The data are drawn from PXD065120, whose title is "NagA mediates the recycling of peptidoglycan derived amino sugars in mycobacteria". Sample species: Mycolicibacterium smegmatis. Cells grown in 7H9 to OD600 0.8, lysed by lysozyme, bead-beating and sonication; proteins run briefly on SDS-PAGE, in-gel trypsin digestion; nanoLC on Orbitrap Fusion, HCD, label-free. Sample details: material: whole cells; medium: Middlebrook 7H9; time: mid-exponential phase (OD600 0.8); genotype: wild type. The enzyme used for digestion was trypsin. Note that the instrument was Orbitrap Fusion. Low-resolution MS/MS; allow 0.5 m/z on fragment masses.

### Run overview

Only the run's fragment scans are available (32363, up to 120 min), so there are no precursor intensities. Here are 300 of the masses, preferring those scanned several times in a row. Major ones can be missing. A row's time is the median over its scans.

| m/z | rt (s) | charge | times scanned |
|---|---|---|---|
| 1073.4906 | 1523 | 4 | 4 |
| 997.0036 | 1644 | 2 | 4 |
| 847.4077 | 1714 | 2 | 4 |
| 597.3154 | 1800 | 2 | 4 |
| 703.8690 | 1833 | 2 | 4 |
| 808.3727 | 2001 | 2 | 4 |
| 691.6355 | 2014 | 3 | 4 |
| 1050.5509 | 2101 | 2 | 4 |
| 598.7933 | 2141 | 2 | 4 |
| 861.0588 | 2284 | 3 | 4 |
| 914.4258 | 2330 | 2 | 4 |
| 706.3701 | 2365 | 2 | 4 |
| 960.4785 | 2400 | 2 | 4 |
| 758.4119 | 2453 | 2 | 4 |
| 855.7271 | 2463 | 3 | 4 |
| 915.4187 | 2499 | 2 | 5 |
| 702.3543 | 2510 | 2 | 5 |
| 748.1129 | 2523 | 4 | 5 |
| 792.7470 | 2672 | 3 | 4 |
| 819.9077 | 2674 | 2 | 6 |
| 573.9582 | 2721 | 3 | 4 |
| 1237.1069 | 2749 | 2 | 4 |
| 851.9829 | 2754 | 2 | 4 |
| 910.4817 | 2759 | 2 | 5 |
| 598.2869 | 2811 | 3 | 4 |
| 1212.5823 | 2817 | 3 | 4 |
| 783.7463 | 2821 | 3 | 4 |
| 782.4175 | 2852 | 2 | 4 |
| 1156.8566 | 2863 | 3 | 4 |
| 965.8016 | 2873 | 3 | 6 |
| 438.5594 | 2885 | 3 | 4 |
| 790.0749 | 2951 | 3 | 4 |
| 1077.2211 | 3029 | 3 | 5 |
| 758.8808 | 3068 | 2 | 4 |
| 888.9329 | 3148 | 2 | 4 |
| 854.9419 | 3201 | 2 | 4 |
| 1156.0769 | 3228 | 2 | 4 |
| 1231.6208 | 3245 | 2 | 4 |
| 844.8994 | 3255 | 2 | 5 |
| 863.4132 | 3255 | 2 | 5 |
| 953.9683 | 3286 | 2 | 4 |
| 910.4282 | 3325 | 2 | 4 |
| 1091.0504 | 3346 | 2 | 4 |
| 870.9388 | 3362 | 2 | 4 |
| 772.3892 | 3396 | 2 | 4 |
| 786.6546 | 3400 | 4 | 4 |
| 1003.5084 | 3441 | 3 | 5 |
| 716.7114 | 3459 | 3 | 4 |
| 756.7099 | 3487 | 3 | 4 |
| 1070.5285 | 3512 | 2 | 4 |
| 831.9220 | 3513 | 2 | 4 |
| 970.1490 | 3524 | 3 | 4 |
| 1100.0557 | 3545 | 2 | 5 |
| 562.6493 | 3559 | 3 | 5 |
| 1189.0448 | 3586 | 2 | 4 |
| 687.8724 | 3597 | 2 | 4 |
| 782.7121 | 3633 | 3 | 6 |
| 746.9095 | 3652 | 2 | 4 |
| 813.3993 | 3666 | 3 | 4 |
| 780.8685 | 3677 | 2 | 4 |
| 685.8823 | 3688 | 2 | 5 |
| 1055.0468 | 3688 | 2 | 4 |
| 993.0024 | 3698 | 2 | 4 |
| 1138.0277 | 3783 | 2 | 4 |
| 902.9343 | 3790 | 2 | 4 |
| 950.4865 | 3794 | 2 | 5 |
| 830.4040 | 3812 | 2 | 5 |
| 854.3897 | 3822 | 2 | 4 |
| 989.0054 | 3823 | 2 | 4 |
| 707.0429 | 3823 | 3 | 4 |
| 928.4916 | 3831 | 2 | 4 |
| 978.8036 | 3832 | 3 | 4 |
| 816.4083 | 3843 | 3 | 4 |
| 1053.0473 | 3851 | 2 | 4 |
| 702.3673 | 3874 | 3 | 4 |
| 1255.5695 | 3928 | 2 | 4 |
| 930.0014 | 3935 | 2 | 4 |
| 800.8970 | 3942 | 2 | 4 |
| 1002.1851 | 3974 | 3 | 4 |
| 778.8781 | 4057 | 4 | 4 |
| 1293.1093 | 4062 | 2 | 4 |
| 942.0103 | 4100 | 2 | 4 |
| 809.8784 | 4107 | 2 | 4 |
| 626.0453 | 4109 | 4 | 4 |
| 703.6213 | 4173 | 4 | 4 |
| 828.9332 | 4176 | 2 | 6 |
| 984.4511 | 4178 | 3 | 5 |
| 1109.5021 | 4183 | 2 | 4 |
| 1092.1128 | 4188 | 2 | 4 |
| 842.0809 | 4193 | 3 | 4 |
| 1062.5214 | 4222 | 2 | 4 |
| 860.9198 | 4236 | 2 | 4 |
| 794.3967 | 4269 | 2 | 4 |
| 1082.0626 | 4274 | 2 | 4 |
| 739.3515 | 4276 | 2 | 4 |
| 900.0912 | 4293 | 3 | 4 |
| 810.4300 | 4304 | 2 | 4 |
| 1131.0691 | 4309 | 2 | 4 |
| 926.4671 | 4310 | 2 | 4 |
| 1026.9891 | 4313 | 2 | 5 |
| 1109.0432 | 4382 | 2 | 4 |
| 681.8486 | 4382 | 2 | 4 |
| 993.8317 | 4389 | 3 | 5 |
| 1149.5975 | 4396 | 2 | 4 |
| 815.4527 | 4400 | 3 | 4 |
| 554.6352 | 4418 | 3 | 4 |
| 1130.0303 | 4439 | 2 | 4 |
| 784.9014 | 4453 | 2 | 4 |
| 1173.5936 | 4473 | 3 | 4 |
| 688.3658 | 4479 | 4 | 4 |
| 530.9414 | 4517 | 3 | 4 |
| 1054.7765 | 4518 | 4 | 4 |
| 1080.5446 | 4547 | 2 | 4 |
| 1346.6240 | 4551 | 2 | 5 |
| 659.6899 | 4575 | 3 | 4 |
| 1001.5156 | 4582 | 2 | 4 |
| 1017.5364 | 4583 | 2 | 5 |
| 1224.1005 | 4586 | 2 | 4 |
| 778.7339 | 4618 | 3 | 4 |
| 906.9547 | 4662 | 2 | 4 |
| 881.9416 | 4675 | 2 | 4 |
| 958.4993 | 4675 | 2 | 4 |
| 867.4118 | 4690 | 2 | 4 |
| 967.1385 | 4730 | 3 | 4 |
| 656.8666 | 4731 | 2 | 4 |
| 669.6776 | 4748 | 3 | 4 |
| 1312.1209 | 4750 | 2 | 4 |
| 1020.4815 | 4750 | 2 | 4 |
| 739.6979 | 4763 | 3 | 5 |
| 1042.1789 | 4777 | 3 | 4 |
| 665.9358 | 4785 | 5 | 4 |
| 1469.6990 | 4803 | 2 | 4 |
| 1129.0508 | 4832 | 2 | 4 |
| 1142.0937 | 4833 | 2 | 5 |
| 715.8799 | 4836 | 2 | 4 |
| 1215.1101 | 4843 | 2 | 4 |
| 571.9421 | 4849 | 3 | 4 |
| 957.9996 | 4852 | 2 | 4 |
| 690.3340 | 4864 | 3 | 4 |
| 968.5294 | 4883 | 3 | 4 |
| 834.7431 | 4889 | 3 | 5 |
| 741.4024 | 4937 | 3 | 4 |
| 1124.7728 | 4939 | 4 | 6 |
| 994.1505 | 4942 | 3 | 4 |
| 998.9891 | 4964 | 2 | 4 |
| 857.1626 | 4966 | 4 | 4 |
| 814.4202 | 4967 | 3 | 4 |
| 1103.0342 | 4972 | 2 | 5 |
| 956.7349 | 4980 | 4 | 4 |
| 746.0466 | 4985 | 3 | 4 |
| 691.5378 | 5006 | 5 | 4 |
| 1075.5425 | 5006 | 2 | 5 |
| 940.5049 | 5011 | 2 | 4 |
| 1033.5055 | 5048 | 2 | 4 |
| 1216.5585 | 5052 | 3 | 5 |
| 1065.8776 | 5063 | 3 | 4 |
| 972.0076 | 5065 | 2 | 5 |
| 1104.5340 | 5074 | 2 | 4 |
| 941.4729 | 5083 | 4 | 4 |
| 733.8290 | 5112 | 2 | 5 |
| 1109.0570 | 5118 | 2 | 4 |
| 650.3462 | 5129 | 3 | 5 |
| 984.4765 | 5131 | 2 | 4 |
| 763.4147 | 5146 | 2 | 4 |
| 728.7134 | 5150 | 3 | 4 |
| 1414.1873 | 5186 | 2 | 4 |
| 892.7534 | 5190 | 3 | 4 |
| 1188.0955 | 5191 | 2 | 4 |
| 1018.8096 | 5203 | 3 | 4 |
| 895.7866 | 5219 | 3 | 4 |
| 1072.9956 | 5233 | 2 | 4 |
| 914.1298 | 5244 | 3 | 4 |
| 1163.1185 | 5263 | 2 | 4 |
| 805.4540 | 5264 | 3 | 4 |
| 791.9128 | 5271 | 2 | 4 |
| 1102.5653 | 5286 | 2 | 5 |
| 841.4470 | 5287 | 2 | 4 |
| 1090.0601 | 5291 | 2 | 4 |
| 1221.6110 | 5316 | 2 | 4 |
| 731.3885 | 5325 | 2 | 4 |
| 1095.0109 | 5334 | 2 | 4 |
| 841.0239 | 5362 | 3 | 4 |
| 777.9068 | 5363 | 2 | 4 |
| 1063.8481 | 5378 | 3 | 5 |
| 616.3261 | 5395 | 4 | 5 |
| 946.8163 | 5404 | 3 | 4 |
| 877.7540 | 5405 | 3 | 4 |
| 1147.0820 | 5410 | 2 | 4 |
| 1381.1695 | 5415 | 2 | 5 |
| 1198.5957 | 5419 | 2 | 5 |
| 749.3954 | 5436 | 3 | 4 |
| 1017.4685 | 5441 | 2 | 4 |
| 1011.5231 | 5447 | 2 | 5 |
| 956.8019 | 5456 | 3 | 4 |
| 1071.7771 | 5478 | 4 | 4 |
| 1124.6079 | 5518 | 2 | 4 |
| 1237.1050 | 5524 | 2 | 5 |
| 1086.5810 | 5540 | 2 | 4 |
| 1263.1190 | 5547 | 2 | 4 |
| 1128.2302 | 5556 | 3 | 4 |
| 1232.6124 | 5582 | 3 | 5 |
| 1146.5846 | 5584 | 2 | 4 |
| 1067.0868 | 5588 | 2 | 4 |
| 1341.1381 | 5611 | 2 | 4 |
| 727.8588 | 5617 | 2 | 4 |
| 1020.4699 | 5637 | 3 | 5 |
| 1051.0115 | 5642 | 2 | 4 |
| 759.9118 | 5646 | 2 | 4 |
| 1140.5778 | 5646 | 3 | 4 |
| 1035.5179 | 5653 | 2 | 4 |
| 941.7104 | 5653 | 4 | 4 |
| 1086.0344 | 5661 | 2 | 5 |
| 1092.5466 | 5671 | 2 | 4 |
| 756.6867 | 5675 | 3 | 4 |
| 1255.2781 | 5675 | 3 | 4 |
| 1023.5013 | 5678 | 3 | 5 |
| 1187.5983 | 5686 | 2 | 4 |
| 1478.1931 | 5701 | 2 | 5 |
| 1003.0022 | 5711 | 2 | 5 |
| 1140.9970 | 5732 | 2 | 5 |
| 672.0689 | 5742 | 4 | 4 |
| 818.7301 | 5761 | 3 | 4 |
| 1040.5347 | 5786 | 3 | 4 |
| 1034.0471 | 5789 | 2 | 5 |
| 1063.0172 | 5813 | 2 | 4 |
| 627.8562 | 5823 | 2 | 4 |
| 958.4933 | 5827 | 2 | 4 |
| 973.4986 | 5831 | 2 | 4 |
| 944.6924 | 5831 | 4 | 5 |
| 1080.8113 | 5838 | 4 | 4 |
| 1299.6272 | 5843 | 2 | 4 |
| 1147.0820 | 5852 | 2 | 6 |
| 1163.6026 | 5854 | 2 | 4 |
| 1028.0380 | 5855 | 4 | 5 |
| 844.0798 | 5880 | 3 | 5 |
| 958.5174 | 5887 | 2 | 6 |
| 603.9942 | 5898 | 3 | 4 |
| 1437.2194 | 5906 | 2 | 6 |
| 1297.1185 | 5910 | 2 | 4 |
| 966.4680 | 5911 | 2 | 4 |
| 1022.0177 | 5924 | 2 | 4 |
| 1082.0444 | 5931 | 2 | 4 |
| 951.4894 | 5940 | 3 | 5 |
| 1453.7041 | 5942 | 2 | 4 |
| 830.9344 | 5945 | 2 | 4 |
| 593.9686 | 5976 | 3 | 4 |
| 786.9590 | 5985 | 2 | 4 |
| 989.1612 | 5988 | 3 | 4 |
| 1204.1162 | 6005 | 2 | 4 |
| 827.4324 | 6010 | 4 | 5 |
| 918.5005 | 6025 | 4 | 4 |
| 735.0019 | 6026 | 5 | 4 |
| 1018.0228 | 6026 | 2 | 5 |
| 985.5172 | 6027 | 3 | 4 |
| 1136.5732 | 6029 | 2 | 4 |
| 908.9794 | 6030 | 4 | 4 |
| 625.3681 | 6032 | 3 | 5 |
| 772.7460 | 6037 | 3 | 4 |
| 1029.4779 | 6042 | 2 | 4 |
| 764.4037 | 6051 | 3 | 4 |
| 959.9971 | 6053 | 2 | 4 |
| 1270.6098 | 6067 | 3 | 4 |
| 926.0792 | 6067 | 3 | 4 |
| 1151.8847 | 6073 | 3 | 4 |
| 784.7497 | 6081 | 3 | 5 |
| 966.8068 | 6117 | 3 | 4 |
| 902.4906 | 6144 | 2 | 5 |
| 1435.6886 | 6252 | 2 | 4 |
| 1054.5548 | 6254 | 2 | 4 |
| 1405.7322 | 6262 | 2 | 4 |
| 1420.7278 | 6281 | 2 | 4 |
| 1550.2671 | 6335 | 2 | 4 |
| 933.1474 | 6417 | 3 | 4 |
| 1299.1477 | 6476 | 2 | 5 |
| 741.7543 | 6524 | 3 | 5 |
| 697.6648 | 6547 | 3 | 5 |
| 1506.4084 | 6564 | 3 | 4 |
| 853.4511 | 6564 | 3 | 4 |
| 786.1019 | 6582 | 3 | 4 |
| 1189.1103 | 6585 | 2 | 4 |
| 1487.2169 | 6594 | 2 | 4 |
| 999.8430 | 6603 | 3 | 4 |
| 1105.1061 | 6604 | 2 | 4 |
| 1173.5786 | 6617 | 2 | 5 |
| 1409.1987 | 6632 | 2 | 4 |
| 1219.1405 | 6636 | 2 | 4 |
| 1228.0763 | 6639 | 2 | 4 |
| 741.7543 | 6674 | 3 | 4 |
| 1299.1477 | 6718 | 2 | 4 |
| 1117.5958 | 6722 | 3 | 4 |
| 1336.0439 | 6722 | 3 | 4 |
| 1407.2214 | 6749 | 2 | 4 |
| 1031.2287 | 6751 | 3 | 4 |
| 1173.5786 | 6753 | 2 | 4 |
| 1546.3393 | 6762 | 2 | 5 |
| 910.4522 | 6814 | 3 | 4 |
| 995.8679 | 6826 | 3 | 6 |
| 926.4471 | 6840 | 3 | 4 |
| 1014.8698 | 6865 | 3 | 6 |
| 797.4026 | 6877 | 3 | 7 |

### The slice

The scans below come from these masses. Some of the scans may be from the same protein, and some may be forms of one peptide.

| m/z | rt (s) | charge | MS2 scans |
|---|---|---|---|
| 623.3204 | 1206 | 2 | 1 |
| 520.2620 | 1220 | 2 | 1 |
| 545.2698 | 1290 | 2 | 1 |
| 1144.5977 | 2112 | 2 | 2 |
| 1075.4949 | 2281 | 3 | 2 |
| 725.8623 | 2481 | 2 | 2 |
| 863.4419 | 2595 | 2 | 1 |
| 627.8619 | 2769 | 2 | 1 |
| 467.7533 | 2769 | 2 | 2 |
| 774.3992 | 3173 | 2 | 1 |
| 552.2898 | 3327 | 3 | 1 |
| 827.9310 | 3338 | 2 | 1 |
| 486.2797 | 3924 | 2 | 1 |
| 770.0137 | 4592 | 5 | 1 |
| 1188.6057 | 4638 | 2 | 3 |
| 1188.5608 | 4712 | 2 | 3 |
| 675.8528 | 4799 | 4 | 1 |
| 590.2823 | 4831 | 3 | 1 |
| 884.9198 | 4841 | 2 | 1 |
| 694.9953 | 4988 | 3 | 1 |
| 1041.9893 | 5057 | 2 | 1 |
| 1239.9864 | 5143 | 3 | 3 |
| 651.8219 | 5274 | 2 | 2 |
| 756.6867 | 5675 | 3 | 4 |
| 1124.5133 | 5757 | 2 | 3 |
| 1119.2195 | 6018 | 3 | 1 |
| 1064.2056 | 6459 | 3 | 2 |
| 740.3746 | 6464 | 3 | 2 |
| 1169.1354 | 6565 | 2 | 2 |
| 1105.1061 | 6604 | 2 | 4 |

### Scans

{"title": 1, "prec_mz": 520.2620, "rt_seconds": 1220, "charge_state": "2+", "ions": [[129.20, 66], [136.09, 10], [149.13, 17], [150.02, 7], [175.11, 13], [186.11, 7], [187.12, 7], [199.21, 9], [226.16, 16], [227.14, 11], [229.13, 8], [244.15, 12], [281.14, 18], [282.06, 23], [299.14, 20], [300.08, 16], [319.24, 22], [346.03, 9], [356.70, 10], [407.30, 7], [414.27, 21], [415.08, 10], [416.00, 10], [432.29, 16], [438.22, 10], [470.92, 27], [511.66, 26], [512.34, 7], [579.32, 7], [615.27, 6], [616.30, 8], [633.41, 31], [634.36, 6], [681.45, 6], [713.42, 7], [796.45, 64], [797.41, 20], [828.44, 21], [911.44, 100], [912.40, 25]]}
Ions assigned:
y1 175.11
y3 319.24
y4 432.29
y6 633.41
y7 796.45
y8 911.44
b2 244.15
b3 407.30
y4-H2O 414.27
y6-H2O 615.27
y6-NH3 616.30
b2-H2O 226.16
Imm-Y 136.09
y6 M+1 634.36
y7 M+1 797.41
y8 M+1 912.40
Interpretation: KDYNSLGSR, 99%

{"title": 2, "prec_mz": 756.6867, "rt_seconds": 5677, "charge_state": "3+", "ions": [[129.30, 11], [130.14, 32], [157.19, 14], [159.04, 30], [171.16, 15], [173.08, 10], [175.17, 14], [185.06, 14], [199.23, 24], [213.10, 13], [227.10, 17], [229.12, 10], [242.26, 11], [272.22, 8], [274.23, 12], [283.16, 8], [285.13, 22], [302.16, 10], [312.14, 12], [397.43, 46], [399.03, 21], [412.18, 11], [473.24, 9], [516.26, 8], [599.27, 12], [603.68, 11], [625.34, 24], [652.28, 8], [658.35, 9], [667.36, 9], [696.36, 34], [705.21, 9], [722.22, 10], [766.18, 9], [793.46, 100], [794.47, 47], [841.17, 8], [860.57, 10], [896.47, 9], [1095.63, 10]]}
Ions assigned:
y1 175.17
y2 274.23
y6 696.36
y7 793.46
y7 2+ 397.43
y1-H2O 157.19
a2 173.08
y5 or b6 625.34
Imm-W 159.04
y7 M+1 794.47
Interpretation: SLPTPEGDTFEWDPASTYVR, 90%

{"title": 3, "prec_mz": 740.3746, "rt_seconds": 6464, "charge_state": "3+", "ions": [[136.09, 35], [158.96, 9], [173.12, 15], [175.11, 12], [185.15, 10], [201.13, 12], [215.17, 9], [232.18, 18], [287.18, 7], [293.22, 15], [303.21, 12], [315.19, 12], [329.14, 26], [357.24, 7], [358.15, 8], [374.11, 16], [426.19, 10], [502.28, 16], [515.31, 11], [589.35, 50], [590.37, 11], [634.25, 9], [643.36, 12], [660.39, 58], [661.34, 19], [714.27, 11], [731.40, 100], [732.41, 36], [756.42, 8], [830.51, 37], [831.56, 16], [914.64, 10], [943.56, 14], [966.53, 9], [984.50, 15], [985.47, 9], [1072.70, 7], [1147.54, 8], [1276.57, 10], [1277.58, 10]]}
Ions assigned:
y1 175.11
y2 232.18
y3 303.21
y4 374.11
y5 502.28
y6 589.35
y7 660.39
y8 731.40
y9 830.51
y10 943.56
y11 1072.70
b2 201.13
b3 329.14
b4 515.31
b5 643.36
b6 756.42
b8 984.50
b9 1147.54
b10 1276.57
y2-NH3 215.17
y4-NH3 357.24
b8-H2O 966.53
b16-H2O 2+ 914.64
a2 173.12
Imm-Y 136.09
y6 M+1 590.37
y7 M+1 661.34
y9 M+1 831.56
b8 M+1 985.47
b10 M+1 1277.58
Interpretation: AEQWQLDLYELVAASQAAGR, 99%

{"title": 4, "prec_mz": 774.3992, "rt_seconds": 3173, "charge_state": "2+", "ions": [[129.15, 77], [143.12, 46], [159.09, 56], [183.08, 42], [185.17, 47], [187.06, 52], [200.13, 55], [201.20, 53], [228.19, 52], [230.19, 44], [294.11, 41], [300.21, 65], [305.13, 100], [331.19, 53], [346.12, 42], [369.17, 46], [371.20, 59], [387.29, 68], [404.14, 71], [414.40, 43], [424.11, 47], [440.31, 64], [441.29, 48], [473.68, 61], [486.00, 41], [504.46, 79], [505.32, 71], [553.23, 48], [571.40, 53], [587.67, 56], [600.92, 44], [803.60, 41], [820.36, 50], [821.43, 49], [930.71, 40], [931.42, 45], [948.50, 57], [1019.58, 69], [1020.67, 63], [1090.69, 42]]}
Ions assigned:
y3 305.13
y4 404.14
y8 820.36
y9 948.50
y10 1019.58
y11 1090.69
b2 159.09
b4 387.29
y1-H2O 129.15
b4-H2O 369.17
Interpretation: SALDAAAQSTDIVGTK, 99%

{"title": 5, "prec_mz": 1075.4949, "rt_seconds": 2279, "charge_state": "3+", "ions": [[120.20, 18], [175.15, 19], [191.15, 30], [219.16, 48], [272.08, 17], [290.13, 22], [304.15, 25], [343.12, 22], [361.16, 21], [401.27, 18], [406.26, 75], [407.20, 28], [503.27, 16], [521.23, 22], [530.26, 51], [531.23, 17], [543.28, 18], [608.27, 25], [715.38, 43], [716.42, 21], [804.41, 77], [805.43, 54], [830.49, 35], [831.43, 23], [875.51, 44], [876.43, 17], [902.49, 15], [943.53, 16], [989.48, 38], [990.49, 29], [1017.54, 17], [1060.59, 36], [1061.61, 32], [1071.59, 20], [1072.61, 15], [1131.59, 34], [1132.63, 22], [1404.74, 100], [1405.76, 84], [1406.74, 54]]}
Ions assigned:
y1 175.15
y2 290.13
y3 361.16
y9 1060.59
y17 2+ 902.49
b27 3+ 1017.54
y2-H2O 272.08
b11-NH3 1404.74
y3-H2O or b3-NH3 343.12
b11-NH3 M+1 1405.76
Interpretation: ETEPDWLVWKHGC(cam)PGGESVEEVGERADR, 75%

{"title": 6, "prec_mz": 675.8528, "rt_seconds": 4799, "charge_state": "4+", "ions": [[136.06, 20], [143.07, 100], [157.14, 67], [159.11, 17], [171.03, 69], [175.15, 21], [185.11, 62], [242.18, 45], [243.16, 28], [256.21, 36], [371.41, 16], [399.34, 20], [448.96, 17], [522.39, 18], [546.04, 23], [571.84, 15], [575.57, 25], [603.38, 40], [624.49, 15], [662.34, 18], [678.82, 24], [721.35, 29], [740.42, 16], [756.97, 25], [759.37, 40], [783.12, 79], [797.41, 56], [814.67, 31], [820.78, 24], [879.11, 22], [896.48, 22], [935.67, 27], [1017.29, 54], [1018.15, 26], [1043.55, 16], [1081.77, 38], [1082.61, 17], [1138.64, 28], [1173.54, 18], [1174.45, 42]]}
Ions assigned:
y1 175.15
y5 603.38
y6 740.42
y7 797.41
y7 2+ 399.34
y8 896.48
y8 2+ 448.96
y9 1043.55
y10 2+ 571.84
y12 2+ 678.82
y13 2+ 756.97
y14 2+ 814.67
y15 2+ 879.11
y16 2+ 935.67
y17 2+ 1017.29
y18 2+ 1081.77
y19 3+ 759.37
y20 2+ 1173.54
y20 3+ 783.12
b2 171.03
b3 242.18
y1-H2O 157.14
a2 143.07
y9 2+ or b6-NH3 522.39
b13-H2O 2+ or y18 3+ 721.35
y21 3+ or b15-H2O 2+ 820.78
Imm-Y 136.06
Interpretation: AVALALEYLEDRDVVFVGHGHFSR, 99%

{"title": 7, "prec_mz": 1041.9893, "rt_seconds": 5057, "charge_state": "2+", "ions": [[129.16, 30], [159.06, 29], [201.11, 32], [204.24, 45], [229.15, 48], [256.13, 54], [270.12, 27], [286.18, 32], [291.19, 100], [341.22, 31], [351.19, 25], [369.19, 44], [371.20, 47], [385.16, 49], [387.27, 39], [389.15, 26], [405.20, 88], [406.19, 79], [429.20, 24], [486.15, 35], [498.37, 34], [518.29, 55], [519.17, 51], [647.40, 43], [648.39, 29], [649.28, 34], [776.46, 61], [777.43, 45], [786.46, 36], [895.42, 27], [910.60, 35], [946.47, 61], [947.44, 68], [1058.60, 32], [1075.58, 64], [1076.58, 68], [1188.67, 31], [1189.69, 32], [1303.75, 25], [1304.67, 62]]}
Ions assigned:
y2 204.24
y3 291.19
y4 405.20
y5 518.29
y6 647.40
y7 776.46
y9 946.47
y10 1075.58
y11 1188.67
y12 1303.75
b2 229.15
b3 286.18
b4 387.27
b8 895.42
y1-H2O 129.16
b4-H2O 369.19
a2 201.11
Interpretation: LDGTETYDIEGIEELNSGK, 99%

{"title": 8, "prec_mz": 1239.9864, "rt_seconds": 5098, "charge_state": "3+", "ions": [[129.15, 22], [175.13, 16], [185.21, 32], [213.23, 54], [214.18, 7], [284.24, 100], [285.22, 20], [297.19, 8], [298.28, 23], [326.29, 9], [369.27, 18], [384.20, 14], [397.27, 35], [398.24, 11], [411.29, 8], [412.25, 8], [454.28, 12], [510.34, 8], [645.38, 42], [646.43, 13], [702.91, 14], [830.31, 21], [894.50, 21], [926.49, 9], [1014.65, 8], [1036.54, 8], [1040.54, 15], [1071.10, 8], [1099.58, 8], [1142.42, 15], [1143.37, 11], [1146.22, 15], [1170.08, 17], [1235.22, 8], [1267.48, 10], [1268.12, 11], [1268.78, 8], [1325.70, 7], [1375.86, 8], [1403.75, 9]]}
Ions assigned:
y1 175.13
y6 645.38
y9 1036.54
y13 1403.75
y20 2+ 1014.65
y23 2+ 1142.42
y25 2+ 1267.48
b2 213.23
b3 284.24
b4 397.27
b5 510.34
b27-H2O 2+ 1268.78
a2 185.21
a4 369.27
b4 M+1 398.24
y6 M+1 646.43
Interpretation: VLALLGDSVTTDHISPAGAIKPGTPAAQYLDANGVER, 90%

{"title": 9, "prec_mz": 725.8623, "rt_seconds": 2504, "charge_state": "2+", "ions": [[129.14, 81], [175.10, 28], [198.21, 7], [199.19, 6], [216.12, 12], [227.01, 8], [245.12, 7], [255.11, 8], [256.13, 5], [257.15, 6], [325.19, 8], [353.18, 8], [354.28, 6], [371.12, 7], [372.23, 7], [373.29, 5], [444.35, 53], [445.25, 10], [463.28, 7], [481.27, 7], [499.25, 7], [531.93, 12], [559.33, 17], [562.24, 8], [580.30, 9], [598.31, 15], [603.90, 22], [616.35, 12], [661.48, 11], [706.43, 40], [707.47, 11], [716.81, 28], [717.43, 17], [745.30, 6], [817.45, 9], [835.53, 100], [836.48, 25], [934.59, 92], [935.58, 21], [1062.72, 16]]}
Ions assigned:
y1 175.10
y4 444.35
y5 559.33
y6 706.43
y7 835.53
y8 934.59
y9 1062.72
y9 2+ 531.93
y11 2+ 603.90
y12 2+ 661.48
b2 245.12
b6 616.35
b7 745.30
y2-NH3 257.15
y7-H2O 817.45
b2-H2O 227.01
b4-H2O 371.12
b5-H2O 499.25
b6-H2O 598.31
precursor-H2O 2+ 716.81
y4 M+1 445.25
y6 M+1 707.47
y7 M+1 836.48
y8 M+1 935.58
Interpretation: EDGSKVEFDAVVR, 99%

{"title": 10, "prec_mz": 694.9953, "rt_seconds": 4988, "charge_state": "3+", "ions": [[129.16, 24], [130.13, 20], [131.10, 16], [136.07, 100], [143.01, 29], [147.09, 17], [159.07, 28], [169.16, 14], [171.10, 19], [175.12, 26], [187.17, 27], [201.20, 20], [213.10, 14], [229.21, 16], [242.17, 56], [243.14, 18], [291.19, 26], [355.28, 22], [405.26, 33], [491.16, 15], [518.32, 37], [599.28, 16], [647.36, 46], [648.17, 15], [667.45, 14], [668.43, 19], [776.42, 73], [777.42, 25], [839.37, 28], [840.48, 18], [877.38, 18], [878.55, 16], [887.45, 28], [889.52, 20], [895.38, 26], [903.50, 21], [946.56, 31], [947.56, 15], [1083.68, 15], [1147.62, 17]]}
Same neutral mass as scan 7, at another charge. Recurring here: that scan's b2, b8, y3, y4, y5, y6, y7 and y9.
Ions assigned:
y1 147.09
y3 291.19
y4 405.26
y5 518.32
y6 647.36
y7 776.42
y8 889.52
y9 946.56
b2 229.21
b8 895.38
y1-H2O 129.16
y2-NH3 187.17
b6-H2O 599.28
b8-H2O 877.38
a2 201.20
Imm-Y 136.07
y6 M+1 648.17
y7 M+1 777.42
y9 M+1 947.56
Interpretation: LDGTETYDIEGIEELNSGK, 99%

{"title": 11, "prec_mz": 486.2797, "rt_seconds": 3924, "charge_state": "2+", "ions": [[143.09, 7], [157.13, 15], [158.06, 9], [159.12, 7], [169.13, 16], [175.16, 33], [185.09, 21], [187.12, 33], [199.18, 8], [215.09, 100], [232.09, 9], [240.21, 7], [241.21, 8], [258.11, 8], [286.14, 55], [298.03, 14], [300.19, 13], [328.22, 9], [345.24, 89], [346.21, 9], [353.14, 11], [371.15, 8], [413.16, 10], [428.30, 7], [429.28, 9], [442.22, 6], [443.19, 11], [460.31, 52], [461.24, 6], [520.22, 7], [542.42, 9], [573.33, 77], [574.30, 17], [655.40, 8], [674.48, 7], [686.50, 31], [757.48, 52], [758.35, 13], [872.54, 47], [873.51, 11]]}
Ions assigned:
y1 175.16
y2 232.09
y3 345.24
y4 460.31
y5 573.33
y6 686.50
y7 757.48
y8 872.54
b2 215.09
b3 286.14
y1-H2O 157.13
y3-NH3 328.22
y4-H2O 442.22
y4-NH3 443.19
a2 187.12
a3 258.11
y4 M+1 461.24
y5 M+1 574.30
y7 M+1 758.35
y8 M+1 873.51
Interpretation: VDALLDLGR, 99%

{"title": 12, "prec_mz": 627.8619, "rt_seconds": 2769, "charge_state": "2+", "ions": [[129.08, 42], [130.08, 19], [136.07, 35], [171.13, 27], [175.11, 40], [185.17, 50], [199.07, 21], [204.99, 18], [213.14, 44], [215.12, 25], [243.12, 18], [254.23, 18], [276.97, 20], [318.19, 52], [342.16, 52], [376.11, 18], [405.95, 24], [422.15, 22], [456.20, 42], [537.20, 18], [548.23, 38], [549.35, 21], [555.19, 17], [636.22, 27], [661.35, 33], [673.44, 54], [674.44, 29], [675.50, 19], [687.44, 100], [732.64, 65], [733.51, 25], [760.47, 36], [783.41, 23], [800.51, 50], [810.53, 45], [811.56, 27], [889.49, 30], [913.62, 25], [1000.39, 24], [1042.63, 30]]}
Ions assigned:
y1 175.11
y7 687.44
y8 800.51
y9 913.62
y10 1042.63
b2 213.14
b3 342.16
y8-NH3 783.41
a2 185.17
Interpretation: IVELIGAQNAAR, 90%

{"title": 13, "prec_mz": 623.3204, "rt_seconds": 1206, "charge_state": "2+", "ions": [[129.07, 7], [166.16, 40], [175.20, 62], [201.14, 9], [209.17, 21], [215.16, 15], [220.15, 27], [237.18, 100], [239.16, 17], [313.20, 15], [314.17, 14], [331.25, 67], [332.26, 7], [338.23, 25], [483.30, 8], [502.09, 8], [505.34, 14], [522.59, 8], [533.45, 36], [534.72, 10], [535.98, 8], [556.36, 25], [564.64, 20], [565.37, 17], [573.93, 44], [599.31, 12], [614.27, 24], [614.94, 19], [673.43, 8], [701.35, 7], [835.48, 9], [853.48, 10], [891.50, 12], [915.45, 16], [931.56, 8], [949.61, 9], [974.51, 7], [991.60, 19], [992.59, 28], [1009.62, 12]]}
Ions assigned:
y1 175.20
y2 331.25
y8 1009.62
y8 2+ 505.34
y9 2+ 573.93
b2 237.18
b3 338.23
b6 701.35
b8 915.45
y2-H2O 313.20
y5-NH3 599.31
y7-NH3 891.50
y8-H2O 991.60
y8-NH3 992.59
b2-NH3 220.15
b4-H2O 483.30
a2 209.17
a6 673.43
precursor-H2O 2+ 614.27
Interpretation: VHTYEAVDRR, 99%

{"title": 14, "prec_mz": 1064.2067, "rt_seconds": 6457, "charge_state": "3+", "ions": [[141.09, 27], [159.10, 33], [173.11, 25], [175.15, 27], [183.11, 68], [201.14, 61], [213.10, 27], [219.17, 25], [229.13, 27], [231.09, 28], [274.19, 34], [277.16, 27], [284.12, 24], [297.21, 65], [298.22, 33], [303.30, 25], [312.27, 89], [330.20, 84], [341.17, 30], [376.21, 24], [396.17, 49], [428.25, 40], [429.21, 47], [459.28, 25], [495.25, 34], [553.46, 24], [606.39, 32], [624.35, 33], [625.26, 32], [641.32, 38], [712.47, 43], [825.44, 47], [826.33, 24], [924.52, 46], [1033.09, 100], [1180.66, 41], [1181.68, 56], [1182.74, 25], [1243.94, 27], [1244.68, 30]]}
Ions assigned:
y2 284.12
y3 341.17
y4 428.25
y6 641.32
y7 712.47
y8 825.44
y9 924.52
y12 1180.66
y24 2+ 1243.94
b2 201.14
b3 330.20
b4 429.21
y6-NH3 624.35
b2-H2O 183.11
a2 173.11
y8 M+1 826.33
Interpretation: VTEVFEPAQVVEFFATTDGQAVLANVSGHK, 90%

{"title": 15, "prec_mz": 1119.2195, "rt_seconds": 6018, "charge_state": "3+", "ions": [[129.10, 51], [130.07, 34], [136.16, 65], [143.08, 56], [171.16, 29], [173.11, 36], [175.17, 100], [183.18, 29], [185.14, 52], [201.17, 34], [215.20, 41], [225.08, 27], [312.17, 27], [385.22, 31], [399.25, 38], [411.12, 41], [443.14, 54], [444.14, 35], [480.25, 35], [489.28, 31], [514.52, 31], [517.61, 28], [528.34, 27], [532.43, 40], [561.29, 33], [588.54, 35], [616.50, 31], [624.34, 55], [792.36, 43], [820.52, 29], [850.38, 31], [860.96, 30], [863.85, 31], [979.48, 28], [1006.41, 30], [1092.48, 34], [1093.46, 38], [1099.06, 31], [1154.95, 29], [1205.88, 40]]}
Ions assigned:
y1 175.17
y7 850.38
y8 979.48
y9 1092.48
y10 1205.88
b9 820.52
b12 2+ 588.54
Imm-Y 136.16
Interpretation: GRPLPGGGQIELAAYDPDDDLILEDEQGFVR, 90%

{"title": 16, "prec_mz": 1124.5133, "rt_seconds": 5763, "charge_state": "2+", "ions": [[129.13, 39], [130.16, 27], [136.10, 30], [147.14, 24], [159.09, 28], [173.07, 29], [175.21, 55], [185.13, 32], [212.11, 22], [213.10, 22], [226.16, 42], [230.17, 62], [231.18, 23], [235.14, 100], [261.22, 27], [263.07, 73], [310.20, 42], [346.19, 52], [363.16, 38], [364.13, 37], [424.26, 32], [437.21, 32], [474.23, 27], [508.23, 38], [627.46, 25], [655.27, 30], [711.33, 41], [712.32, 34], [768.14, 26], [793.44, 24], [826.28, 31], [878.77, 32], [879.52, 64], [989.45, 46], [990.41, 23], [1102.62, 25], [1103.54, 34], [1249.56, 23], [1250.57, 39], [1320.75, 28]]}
Ions assigned:
y1 147.14
y2 310.20
y3 424.26
y6 711.33
y7 826.28
y8 989.45
y9 1102.62
y10 1249.56
y11 1320.75
y16 2+ 878.77
b2 263.07
y1-H2O 129.13
b3-H2O 346.19
b4-H2O 474.23
a2 235.14
Imm-Y 136.10
y8 M+1 990.41
Interpretation: DFTQPGGPQAFIYDASENYK, 99%

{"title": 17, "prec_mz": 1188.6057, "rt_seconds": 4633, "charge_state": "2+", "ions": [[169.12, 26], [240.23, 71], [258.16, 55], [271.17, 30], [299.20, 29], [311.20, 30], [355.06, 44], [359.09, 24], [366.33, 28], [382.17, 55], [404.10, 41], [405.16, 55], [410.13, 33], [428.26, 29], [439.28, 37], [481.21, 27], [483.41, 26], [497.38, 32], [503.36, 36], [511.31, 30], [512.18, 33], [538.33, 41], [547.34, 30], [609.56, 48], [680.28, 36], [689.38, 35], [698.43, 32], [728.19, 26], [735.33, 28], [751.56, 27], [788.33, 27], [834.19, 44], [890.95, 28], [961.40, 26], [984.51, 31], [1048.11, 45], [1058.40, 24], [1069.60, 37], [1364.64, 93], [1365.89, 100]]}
Ions assigned:
y4 404.10
y5 503.36
y8 834.19
y14 1364.64
b2 258.16
b8 698.43
y3-H2O 271.17
b2-H2O 240.23
b3-H2O 311.20
b4-H2O 382.17
b5-H2O 439.28
b6-H2O 538.33
b8-H2O 680.28
b9-H2O 751.56
a12 984.51
Interpretation: EQAAGVAAASGVPASSTSLAFVDAAK, 60%

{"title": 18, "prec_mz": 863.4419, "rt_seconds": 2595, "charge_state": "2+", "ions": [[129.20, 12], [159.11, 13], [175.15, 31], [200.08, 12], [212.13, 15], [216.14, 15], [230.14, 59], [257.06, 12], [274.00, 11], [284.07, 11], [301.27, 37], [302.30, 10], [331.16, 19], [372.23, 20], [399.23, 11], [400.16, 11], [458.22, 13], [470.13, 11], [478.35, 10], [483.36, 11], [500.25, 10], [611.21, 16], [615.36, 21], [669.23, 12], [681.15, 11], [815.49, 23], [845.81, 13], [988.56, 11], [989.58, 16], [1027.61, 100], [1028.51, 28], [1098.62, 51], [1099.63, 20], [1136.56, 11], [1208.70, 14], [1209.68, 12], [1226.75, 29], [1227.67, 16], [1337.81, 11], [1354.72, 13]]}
Ions assigned:
y1 175.15
y5 615.36
y7 815.49
y9 1027.61
y10 1098.62
y11 1226.75
y12 1354.72
b2 230.14
b3 301.27
b4 372.23
b5 500.25
y3-H2O 399.23
y3-NH3 400.16
y11-H2O 1208.70
b2-H2O 212.13
b3-NH3 284.07
b5-NH3 483.36
b6-NH3 611.21
y9 M+1 1028.51
y10 M+1 1099.63
y11 M+1 1227.67
Interpretation: TQAAQQAPDAEVVIER, 99%

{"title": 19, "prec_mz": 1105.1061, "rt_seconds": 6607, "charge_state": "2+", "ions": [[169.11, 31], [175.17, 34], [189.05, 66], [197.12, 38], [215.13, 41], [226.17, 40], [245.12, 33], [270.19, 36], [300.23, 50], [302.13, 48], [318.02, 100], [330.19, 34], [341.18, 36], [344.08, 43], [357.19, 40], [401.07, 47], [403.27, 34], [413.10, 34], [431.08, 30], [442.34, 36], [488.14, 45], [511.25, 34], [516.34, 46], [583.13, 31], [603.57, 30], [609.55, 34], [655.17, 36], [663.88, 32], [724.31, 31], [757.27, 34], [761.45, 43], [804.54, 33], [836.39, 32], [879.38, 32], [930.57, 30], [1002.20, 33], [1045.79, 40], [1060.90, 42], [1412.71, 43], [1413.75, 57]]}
Ions assigned:
y1 175.17
y8 836.39
y14 1412.71
b2 189.05
b3 318.02
b4 431.08
b4-H2O 413.10
Interpretation: GMELLGPVPVLPGLGTLFEGGR, 90%

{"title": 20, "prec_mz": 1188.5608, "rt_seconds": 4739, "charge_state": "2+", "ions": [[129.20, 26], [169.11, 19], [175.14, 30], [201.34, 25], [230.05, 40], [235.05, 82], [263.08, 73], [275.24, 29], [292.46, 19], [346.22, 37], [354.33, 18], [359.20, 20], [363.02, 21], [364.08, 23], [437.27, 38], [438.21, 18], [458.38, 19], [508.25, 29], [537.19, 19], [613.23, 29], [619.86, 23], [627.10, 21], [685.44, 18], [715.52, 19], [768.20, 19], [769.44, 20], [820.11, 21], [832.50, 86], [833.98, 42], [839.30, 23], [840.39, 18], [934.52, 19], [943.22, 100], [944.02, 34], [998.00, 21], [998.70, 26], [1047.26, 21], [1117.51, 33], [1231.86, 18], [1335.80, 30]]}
Compared with scan 16, the neutral mass is about 128.09 Da heavier. The peaks in common include scan 16's b2. Shifted by that mass, divided by the ion's charge: that scan's y1 to 275.24 (y2 here), y2 to 438.21 (y3 here), y6 to 839.30 (y7 here), y8 to 1117.51 (y9 here), y16 2+ to 943.22 (y17 2+ here).
Ions assigned:
y2 275.24
y3 438.21
y7 839.30
y9 1117.51
y17 2+ 943.22
b2 263.08
b3 364.08
y18-H2O 2+ 998.00
b3-H2O 346.22
a2 235.05
Interpretation: DFTQPGGPQAFIYDASENYKK, 90%

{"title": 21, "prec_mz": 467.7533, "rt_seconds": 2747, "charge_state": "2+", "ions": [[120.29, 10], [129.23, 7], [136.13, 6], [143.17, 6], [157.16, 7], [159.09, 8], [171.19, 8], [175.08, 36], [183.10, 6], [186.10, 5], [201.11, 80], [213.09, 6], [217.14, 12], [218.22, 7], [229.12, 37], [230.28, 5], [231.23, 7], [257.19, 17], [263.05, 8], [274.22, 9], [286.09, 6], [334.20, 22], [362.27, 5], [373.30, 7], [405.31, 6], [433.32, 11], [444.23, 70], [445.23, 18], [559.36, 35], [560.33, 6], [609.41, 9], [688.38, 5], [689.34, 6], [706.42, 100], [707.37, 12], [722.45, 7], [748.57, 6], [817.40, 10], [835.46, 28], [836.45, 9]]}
Against scan 9, this peptide measures about 516.22 Da lighter. The peaks in common include scan 9's y1, y4, y5, y6 and y7. Shifted by that mass: scan 9's b7 to 229.12 (b2 here).
Ions assigned:
y1 175.08
y2 274.22
y3 373.30
y4 444.23
y5 559.36
y6 706.42
y7 835.46
b2 229.12
y1-H2O 157.16
y2-NH3 257.19
y6-H2O 688.38
y6-NH3 689.34
y7-H2O 817.40
a2 201.11
Imm-F 120.29
y4 M+1 445.23
y5 M+1 560.33
y6 M+1 707.37
y7 M+1 836.45
Interpretation: VEFDAVVR, 99%

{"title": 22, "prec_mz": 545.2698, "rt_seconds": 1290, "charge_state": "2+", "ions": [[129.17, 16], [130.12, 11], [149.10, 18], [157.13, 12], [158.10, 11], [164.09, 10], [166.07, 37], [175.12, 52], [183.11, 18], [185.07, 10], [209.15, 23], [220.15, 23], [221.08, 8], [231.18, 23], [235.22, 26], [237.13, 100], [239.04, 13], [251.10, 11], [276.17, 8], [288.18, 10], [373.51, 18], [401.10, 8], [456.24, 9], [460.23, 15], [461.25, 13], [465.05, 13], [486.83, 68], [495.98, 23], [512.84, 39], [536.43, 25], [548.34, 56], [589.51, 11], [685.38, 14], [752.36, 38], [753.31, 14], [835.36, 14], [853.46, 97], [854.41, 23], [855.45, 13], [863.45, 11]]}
Relative to scan 13, the neutral mass is about 156.10 Da lighter. Shared peaks include that scan's b2 and y1. Shifted by that mass, divided by the ion's charge: scan 13's y8 to 853.46 (y7 here), y9 2+ to 495.98 (y8 2+ here).
Ions assigned:
y1 175.12
y4 460.23
y6 752.36
y7 853.46
y8 2+ 495.98
b2 237.13
b4 2+ 251.10
y1-H2O 157.13
y7-H2O 835.36
a2 209.15
precursor-H2O 2+ 536.43
y6 M+1 753.31
y7 M+1 854.41
Interpretation: VHTYEAVDR, 99%

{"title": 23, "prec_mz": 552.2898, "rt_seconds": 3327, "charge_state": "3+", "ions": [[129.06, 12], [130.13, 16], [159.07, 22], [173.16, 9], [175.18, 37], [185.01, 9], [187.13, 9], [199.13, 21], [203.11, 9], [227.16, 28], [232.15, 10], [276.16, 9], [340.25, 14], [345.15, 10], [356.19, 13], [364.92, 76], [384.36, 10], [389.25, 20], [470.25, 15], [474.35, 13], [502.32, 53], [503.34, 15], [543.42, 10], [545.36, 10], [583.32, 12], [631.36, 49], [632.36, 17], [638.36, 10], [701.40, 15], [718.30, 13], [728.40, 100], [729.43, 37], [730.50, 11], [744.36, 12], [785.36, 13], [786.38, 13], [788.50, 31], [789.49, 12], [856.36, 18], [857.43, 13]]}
Ions assigned:
y1 175.18
y2 276.16
y3 389.25
y4 502.32
y5 631.36
y6 728.40
y6 2+ 364.92
b3 356.19
b4 470.25
b5 583.32
b7 785.36
b8 856.36
b7-H2O 2+ 384.36
y4 M+1 503.34
y5 M+1 632.36
y6 M+1 729.43
b8 M+1 857.43
Interpretation: FAHNISDAAPELLTR, 99%

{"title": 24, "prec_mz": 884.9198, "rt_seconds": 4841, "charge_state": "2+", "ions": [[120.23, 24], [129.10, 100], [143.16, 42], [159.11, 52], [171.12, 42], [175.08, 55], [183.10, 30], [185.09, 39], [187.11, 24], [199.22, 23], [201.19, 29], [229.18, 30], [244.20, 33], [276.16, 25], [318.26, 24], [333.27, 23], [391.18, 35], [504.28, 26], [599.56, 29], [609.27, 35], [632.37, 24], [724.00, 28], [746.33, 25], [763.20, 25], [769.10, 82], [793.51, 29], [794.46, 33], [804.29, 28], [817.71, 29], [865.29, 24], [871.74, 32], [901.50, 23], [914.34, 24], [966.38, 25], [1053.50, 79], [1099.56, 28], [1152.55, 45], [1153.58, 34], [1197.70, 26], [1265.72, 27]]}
Ions assigned:
y1 175.08
y2 276.16
y5 609.27
y6 746.33
y8 966.38
y9 1053.50
y10 1152.55
y11 1265.72
b2 229.18
b5 504.28
a2 201.19
Imm-F 120.23
y10 M+1 1153.58
Interpretation: IDFGALVSGYHSDMTR, 99%

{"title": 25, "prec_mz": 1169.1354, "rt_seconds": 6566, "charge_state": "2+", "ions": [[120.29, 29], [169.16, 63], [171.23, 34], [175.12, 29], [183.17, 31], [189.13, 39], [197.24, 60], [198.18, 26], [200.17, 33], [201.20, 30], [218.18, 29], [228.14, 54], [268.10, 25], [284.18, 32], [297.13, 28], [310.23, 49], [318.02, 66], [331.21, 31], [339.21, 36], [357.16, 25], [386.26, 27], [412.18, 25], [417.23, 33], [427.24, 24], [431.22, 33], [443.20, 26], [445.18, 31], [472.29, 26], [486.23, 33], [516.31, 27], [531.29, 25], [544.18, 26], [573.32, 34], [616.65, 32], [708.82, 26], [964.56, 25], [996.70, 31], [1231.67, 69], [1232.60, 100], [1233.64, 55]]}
Relative to scan 19, the neutral mass is about 128.06 Da heavier. The peaks in common include scan 19's b2, b3 and b4. Moved by the same mass: that scan's y8 to 964.56 (y9 here).
Ions assigned:
y4 417.23
y9 964.56
y12 1231.67
y12 2+ 616.65
b2 189.13
b3 318.02
b4 431.22
b5 544.18
a5 516.31
a6 573.32
Imm-F 120.29
Interpretation: GMELLGPVPVLPGLGTLFEGGRQ, 90%

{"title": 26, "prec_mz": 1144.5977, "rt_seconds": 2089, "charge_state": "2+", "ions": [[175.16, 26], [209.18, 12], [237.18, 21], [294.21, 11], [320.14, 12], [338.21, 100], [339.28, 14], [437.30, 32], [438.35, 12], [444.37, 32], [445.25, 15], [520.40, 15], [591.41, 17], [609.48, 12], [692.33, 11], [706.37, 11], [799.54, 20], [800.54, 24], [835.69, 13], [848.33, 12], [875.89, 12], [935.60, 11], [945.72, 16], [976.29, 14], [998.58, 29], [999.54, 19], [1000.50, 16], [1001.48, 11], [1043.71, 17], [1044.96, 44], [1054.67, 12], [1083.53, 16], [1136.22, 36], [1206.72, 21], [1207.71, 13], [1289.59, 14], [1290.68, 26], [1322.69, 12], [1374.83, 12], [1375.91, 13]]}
Relative to scan 9, the neutral mass is about 837.47 Da heavier. Shared peaks include that scan's y1, y4 and y6.
Ions assigned:
y1 175.16
y4 444.37
y6 706.37
y11 1206.72
y18 2+ 976.29
y19 2+ 1044.96
b3 338.21
b4 437.30
b6 609.48
b3-H2O 320.14
b5-H2O 520.40
b6-H2O 591.41
b7-H2O 692.33
b4 M+1 438.35
y11 M+1 1207.71
Interpretation: TVHVTATKEDGSKVEFDAVVR, 99%

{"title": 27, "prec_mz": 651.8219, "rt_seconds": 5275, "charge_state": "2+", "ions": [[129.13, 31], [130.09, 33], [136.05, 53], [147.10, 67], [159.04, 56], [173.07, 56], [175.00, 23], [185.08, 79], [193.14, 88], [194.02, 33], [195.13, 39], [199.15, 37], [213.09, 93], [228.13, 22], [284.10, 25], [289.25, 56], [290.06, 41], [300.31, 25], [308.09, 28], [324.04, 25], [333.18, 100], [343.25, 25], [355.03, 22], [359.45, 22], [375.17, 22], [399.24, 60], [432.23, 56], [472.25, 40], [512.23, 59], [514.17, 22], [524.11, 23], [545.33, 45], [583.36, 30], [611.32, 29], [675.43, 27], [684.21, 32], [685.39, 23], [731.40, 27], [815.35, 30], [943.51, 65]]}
Ions assigned:
y1 147.10
y2 333.18
y3 432.23
y4 545.33
y5 731.40
y7 943.51
y7 2+ 472.25
y1-H2O 129.13
b2-H2O 213.09
Imm-W 159.04
Interpretation: ETEPDWLVWK, 99%

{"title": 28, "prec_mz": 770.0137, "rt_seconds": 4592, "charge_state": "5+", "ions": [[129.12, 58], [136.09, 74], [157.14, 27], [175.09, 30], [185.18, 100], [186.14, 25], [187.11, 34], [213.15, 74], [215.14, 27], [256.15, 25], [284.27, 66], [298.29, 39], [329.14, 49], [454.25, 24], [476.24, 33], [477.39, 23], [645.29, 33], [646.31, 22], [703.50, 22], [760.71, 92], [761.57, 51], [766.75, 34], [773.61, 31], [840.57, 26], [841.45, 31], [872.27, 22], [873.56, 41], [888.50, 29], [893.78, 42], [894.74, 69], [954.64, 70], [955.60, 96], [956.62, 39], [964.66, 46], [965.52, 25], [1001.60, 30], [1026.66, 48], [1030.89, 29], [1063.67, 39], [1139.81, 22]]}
Compared with scan 8, the neutral mass is about 128.09 Da heavier. The peaks in common include scan 8's b2 and b3. Shifted by that mass: scan 8's y6 to 773.61 (y7 here).
Ions assigned:
y7 773.61
y8 888.50
y9 1001.60
y30 3+ 1026.66
b2 213.15
b3 284.27
b21 2+ 1030.89
y1-H2O 129.12
a2 185.18
a9 840.57
a3 or b5 2+ 256.15
Imm-Y 136.09
Interpretation: VLALLGDSVTTDHISPAGAIKPGTPAAQYLDANGVERK, 90%

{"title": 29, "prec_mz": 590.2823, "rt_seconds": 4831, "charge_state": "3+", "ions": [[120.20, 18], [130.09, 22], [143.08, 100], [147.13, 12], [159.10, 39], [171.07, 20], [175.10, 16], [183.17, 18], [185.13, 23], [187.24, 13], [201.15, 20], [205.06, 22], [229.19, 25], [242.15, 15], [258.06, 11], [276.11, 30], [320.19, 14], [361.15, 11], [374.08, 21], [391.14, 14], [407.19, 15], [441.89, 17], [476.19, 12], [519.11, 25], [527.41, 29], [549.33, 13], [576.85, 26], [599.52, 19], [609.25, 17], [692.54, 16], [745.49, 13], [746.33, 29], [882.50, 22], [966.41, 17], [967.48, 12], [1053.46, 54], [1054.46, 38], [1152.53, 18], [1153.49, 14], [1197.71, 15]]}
The same neutral mass as scan 24, in a different charge state and at about the same time. Recurring here: scan 24's b2, y1, y2, y5, y6, y8, y9 and y10.
Ions assigned:
y1 175.10
y2 276.11
y3 407.19
y5 609.25
y6 746.33
y8 966.41
y9 1053.46
y9 2+ 527.41
y10 1152.53
y10 2+ 576.85
b2 229.19
y2-H2O 258.06
a2 201.15
Imm-F 120.20
y8 M+1 967.48
y9 M+1 1054.46
y10 M+1 1153.49
Interpretation: IDFGALVSGYHSDMTR, 99%

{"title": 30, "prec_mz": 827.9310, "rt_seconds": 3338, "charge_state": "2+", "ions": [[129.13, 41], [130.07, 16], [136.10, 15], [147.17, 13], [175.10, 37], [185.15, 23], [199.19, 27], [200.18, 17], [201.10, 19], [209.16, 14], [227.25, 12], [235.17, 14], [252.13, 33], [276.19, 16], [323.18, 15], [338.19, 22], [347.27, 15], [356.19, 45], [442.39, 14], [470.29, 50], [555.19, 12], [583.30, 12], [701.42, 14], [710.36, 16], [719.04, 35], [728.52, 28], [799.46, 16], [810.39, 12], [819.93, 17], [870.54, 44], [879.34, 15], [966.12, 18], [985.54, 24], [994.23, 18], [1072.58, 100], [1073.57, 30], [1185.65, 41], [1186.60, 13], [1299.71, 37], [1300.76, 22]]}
The same neutral mass as scan 23, at another charge and at about the same time. Shared peaks include scan 23's b3, b4, b5, y1, y2 and y6.
Ions assigned:
y1 175.10
y2 276.19
y6 728.52
y7 799.46
y8 870.54
y9 985.54
y10 1072.58
y11 1185.65
y12 1299.71
y13 2+ 719.04
b3 356.19
b4 470.29
b5 583.30
b2-H2O 201.10
b3-H2O 338.19
y10 M+1 1073.57
y11 M+1 1186.60
y12 M+1 1300.76
Interpretation: FAHNISDAAPELLTR, 99%

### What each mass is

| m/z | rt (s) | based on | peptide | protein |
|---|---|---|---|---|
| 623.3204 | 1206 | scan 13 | VHTYEAVDRR | Long-chain acyl-CoA synthase (I7G3K0) |
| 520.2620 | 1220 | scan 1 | KDYNSLGSR | acnA |
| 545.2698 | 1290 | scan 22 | VHTYEAVDR | Long-chain acyl-CoA synthase (I7G3K0) |
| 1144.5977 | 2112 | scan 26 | TVHVTATKEDGSKVEFDAVVR | acnA |
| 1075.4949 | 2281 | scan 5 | ETEPDWLVWKHGC(cam)PGGESVEEVGERADR (uncertain) | Phosphoglycerate mutase family protein (A0QTQ4), if the peptide is right |
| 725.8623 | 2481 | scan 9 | EDGSKVEFDAVVR | acnA |
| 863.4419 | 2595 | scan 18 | TQAAQQAPDAEVVIER | pepQ |
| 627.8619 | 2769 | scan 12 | IVELIGAQNAAR | Amidohydrolase 2 (A0QPD7) |
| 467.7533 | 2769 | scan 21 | VEFDAVVR | acnA |
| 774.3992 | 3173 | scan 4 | SALDAAAQSTDIVGTK | Amidohydrolase 2 (A0QPD7) |
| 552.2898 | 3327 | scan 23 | FAHNISDAAPELLTR | pepQ |
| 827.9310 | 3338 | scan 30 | FAHNISDAAPELLTR | pepQ |
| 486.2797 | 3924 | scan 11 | VDALLDLGR | Decarboxylase (I7FJI8) |
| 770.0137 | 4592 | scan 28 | VLALLGDSVTTDHISPAGAIKPGTPAAQYLDANGVERK | acnA |
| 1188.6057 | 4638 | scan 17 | EQAAGVAAASGVPASSTSLAFVDAAK (uncertain) | Decarboxylase (I7FJI8), if the peptide is right |
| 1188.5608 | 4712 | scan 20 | DFTQPGGPQAFIYDASENYKK | acnA |
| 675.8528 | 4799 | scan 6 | AVALALEYLEDRDVVFVGHGHFSR | Phosphoglycerate mutase family protein (A0QTQ4) |
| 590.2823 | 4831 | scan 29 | IDFGALVSGYHSDMTR | pepQ |
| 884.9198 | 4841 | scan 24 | IDFGALVSGYHSDMTR | pepQ |
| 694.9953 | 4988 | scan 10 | LDGTETYDIEGIEELNSGK | acnA |
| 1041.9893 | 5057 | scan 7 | LDGTETYDIEGIEELNSGK | acnA |
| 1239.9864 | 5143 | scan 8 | VLALLGDSVTTDHISPAGAIKPGTPAAQYLDANGVER | acnA |
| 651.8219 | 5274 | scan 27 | ETEPDWLVWK | Phosphoglycerate mutase family protein (A0QTQ4) |
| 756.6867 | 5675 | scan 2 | SLPTPEGDTFEWDPASTYVR | acnA |
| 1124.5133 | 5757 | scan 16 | DFTQPGGPQAFIYDASENYK | acnA |
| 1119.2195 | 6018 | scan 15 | GRPLPGGGQIELAAYDPDDDLILEDEQGFVR | Long-chain acyl-CoA synthase (I7G3K0) |
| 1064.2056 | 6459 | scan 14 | VTEVFEPAQVVEFFATTDGQAVLANVSGHK | Long-chain acyl-CoA synthase (I7G3K0) |
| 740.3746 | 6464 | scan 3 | AEQWQLDLYELVAASQAAGR | pepQ |
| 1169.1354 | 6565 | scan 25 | GMELLGPVPVLPGLGTLFEGGRQ | Decarboxylase (I7FJI8) |
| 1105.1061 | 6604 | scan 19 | GMELLGPVPVLPGLGTLFEGGR | Decarboxylase (I7FJI8) |

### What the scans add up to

- Scans 1, 2, 7, 8, 9, 10, 16, 20, 21, 26 and 28: 10 peptides of Aconitate hydratase A (acnA, A0QX20). These scans cover residues 666-685, 708-753, 785-805, 873-891 and 895-915 of its 943 residues.
- Scans 3, 18, 23, 24, 29 and 30: 4 peptides of Cytoplasmic peptidase PepQ (pepQ, I7FL25). These scans cover residues 62-77, 219-234, 241-260 and 356-370 of its 378 residues.
- Scans 4 and 12: 2 peptides of Amidohydrolase 2 (MSMEG_0362, A0QPD7). These scans cover residues 167-182 and 370-381 of its 387 residues.
- Scans 6 and 27: 2 peptides of Phosphoglycerate mutase family protein (MSMEG_1926, A0QTQ4). These scans cover residues 101-110 and 129-152 of its 203 residues. Scan 5 may belong here too.
- Scans 11, 19 and 25: 3 peptides of Decarboxylase (MSMEI_2430, I7FJI8). These scans cover residues 44-52 and 218-240 of its 240 residues. Scan 17 may belong here too.
- Scans 13, 14, 15 and 22: 4 peptides of Long-chain acyl-CoA synthase (MSMEI_3678, I7G3K0). These scans cover residues 471-480, 737-766 and 771-801 of its 998 residues.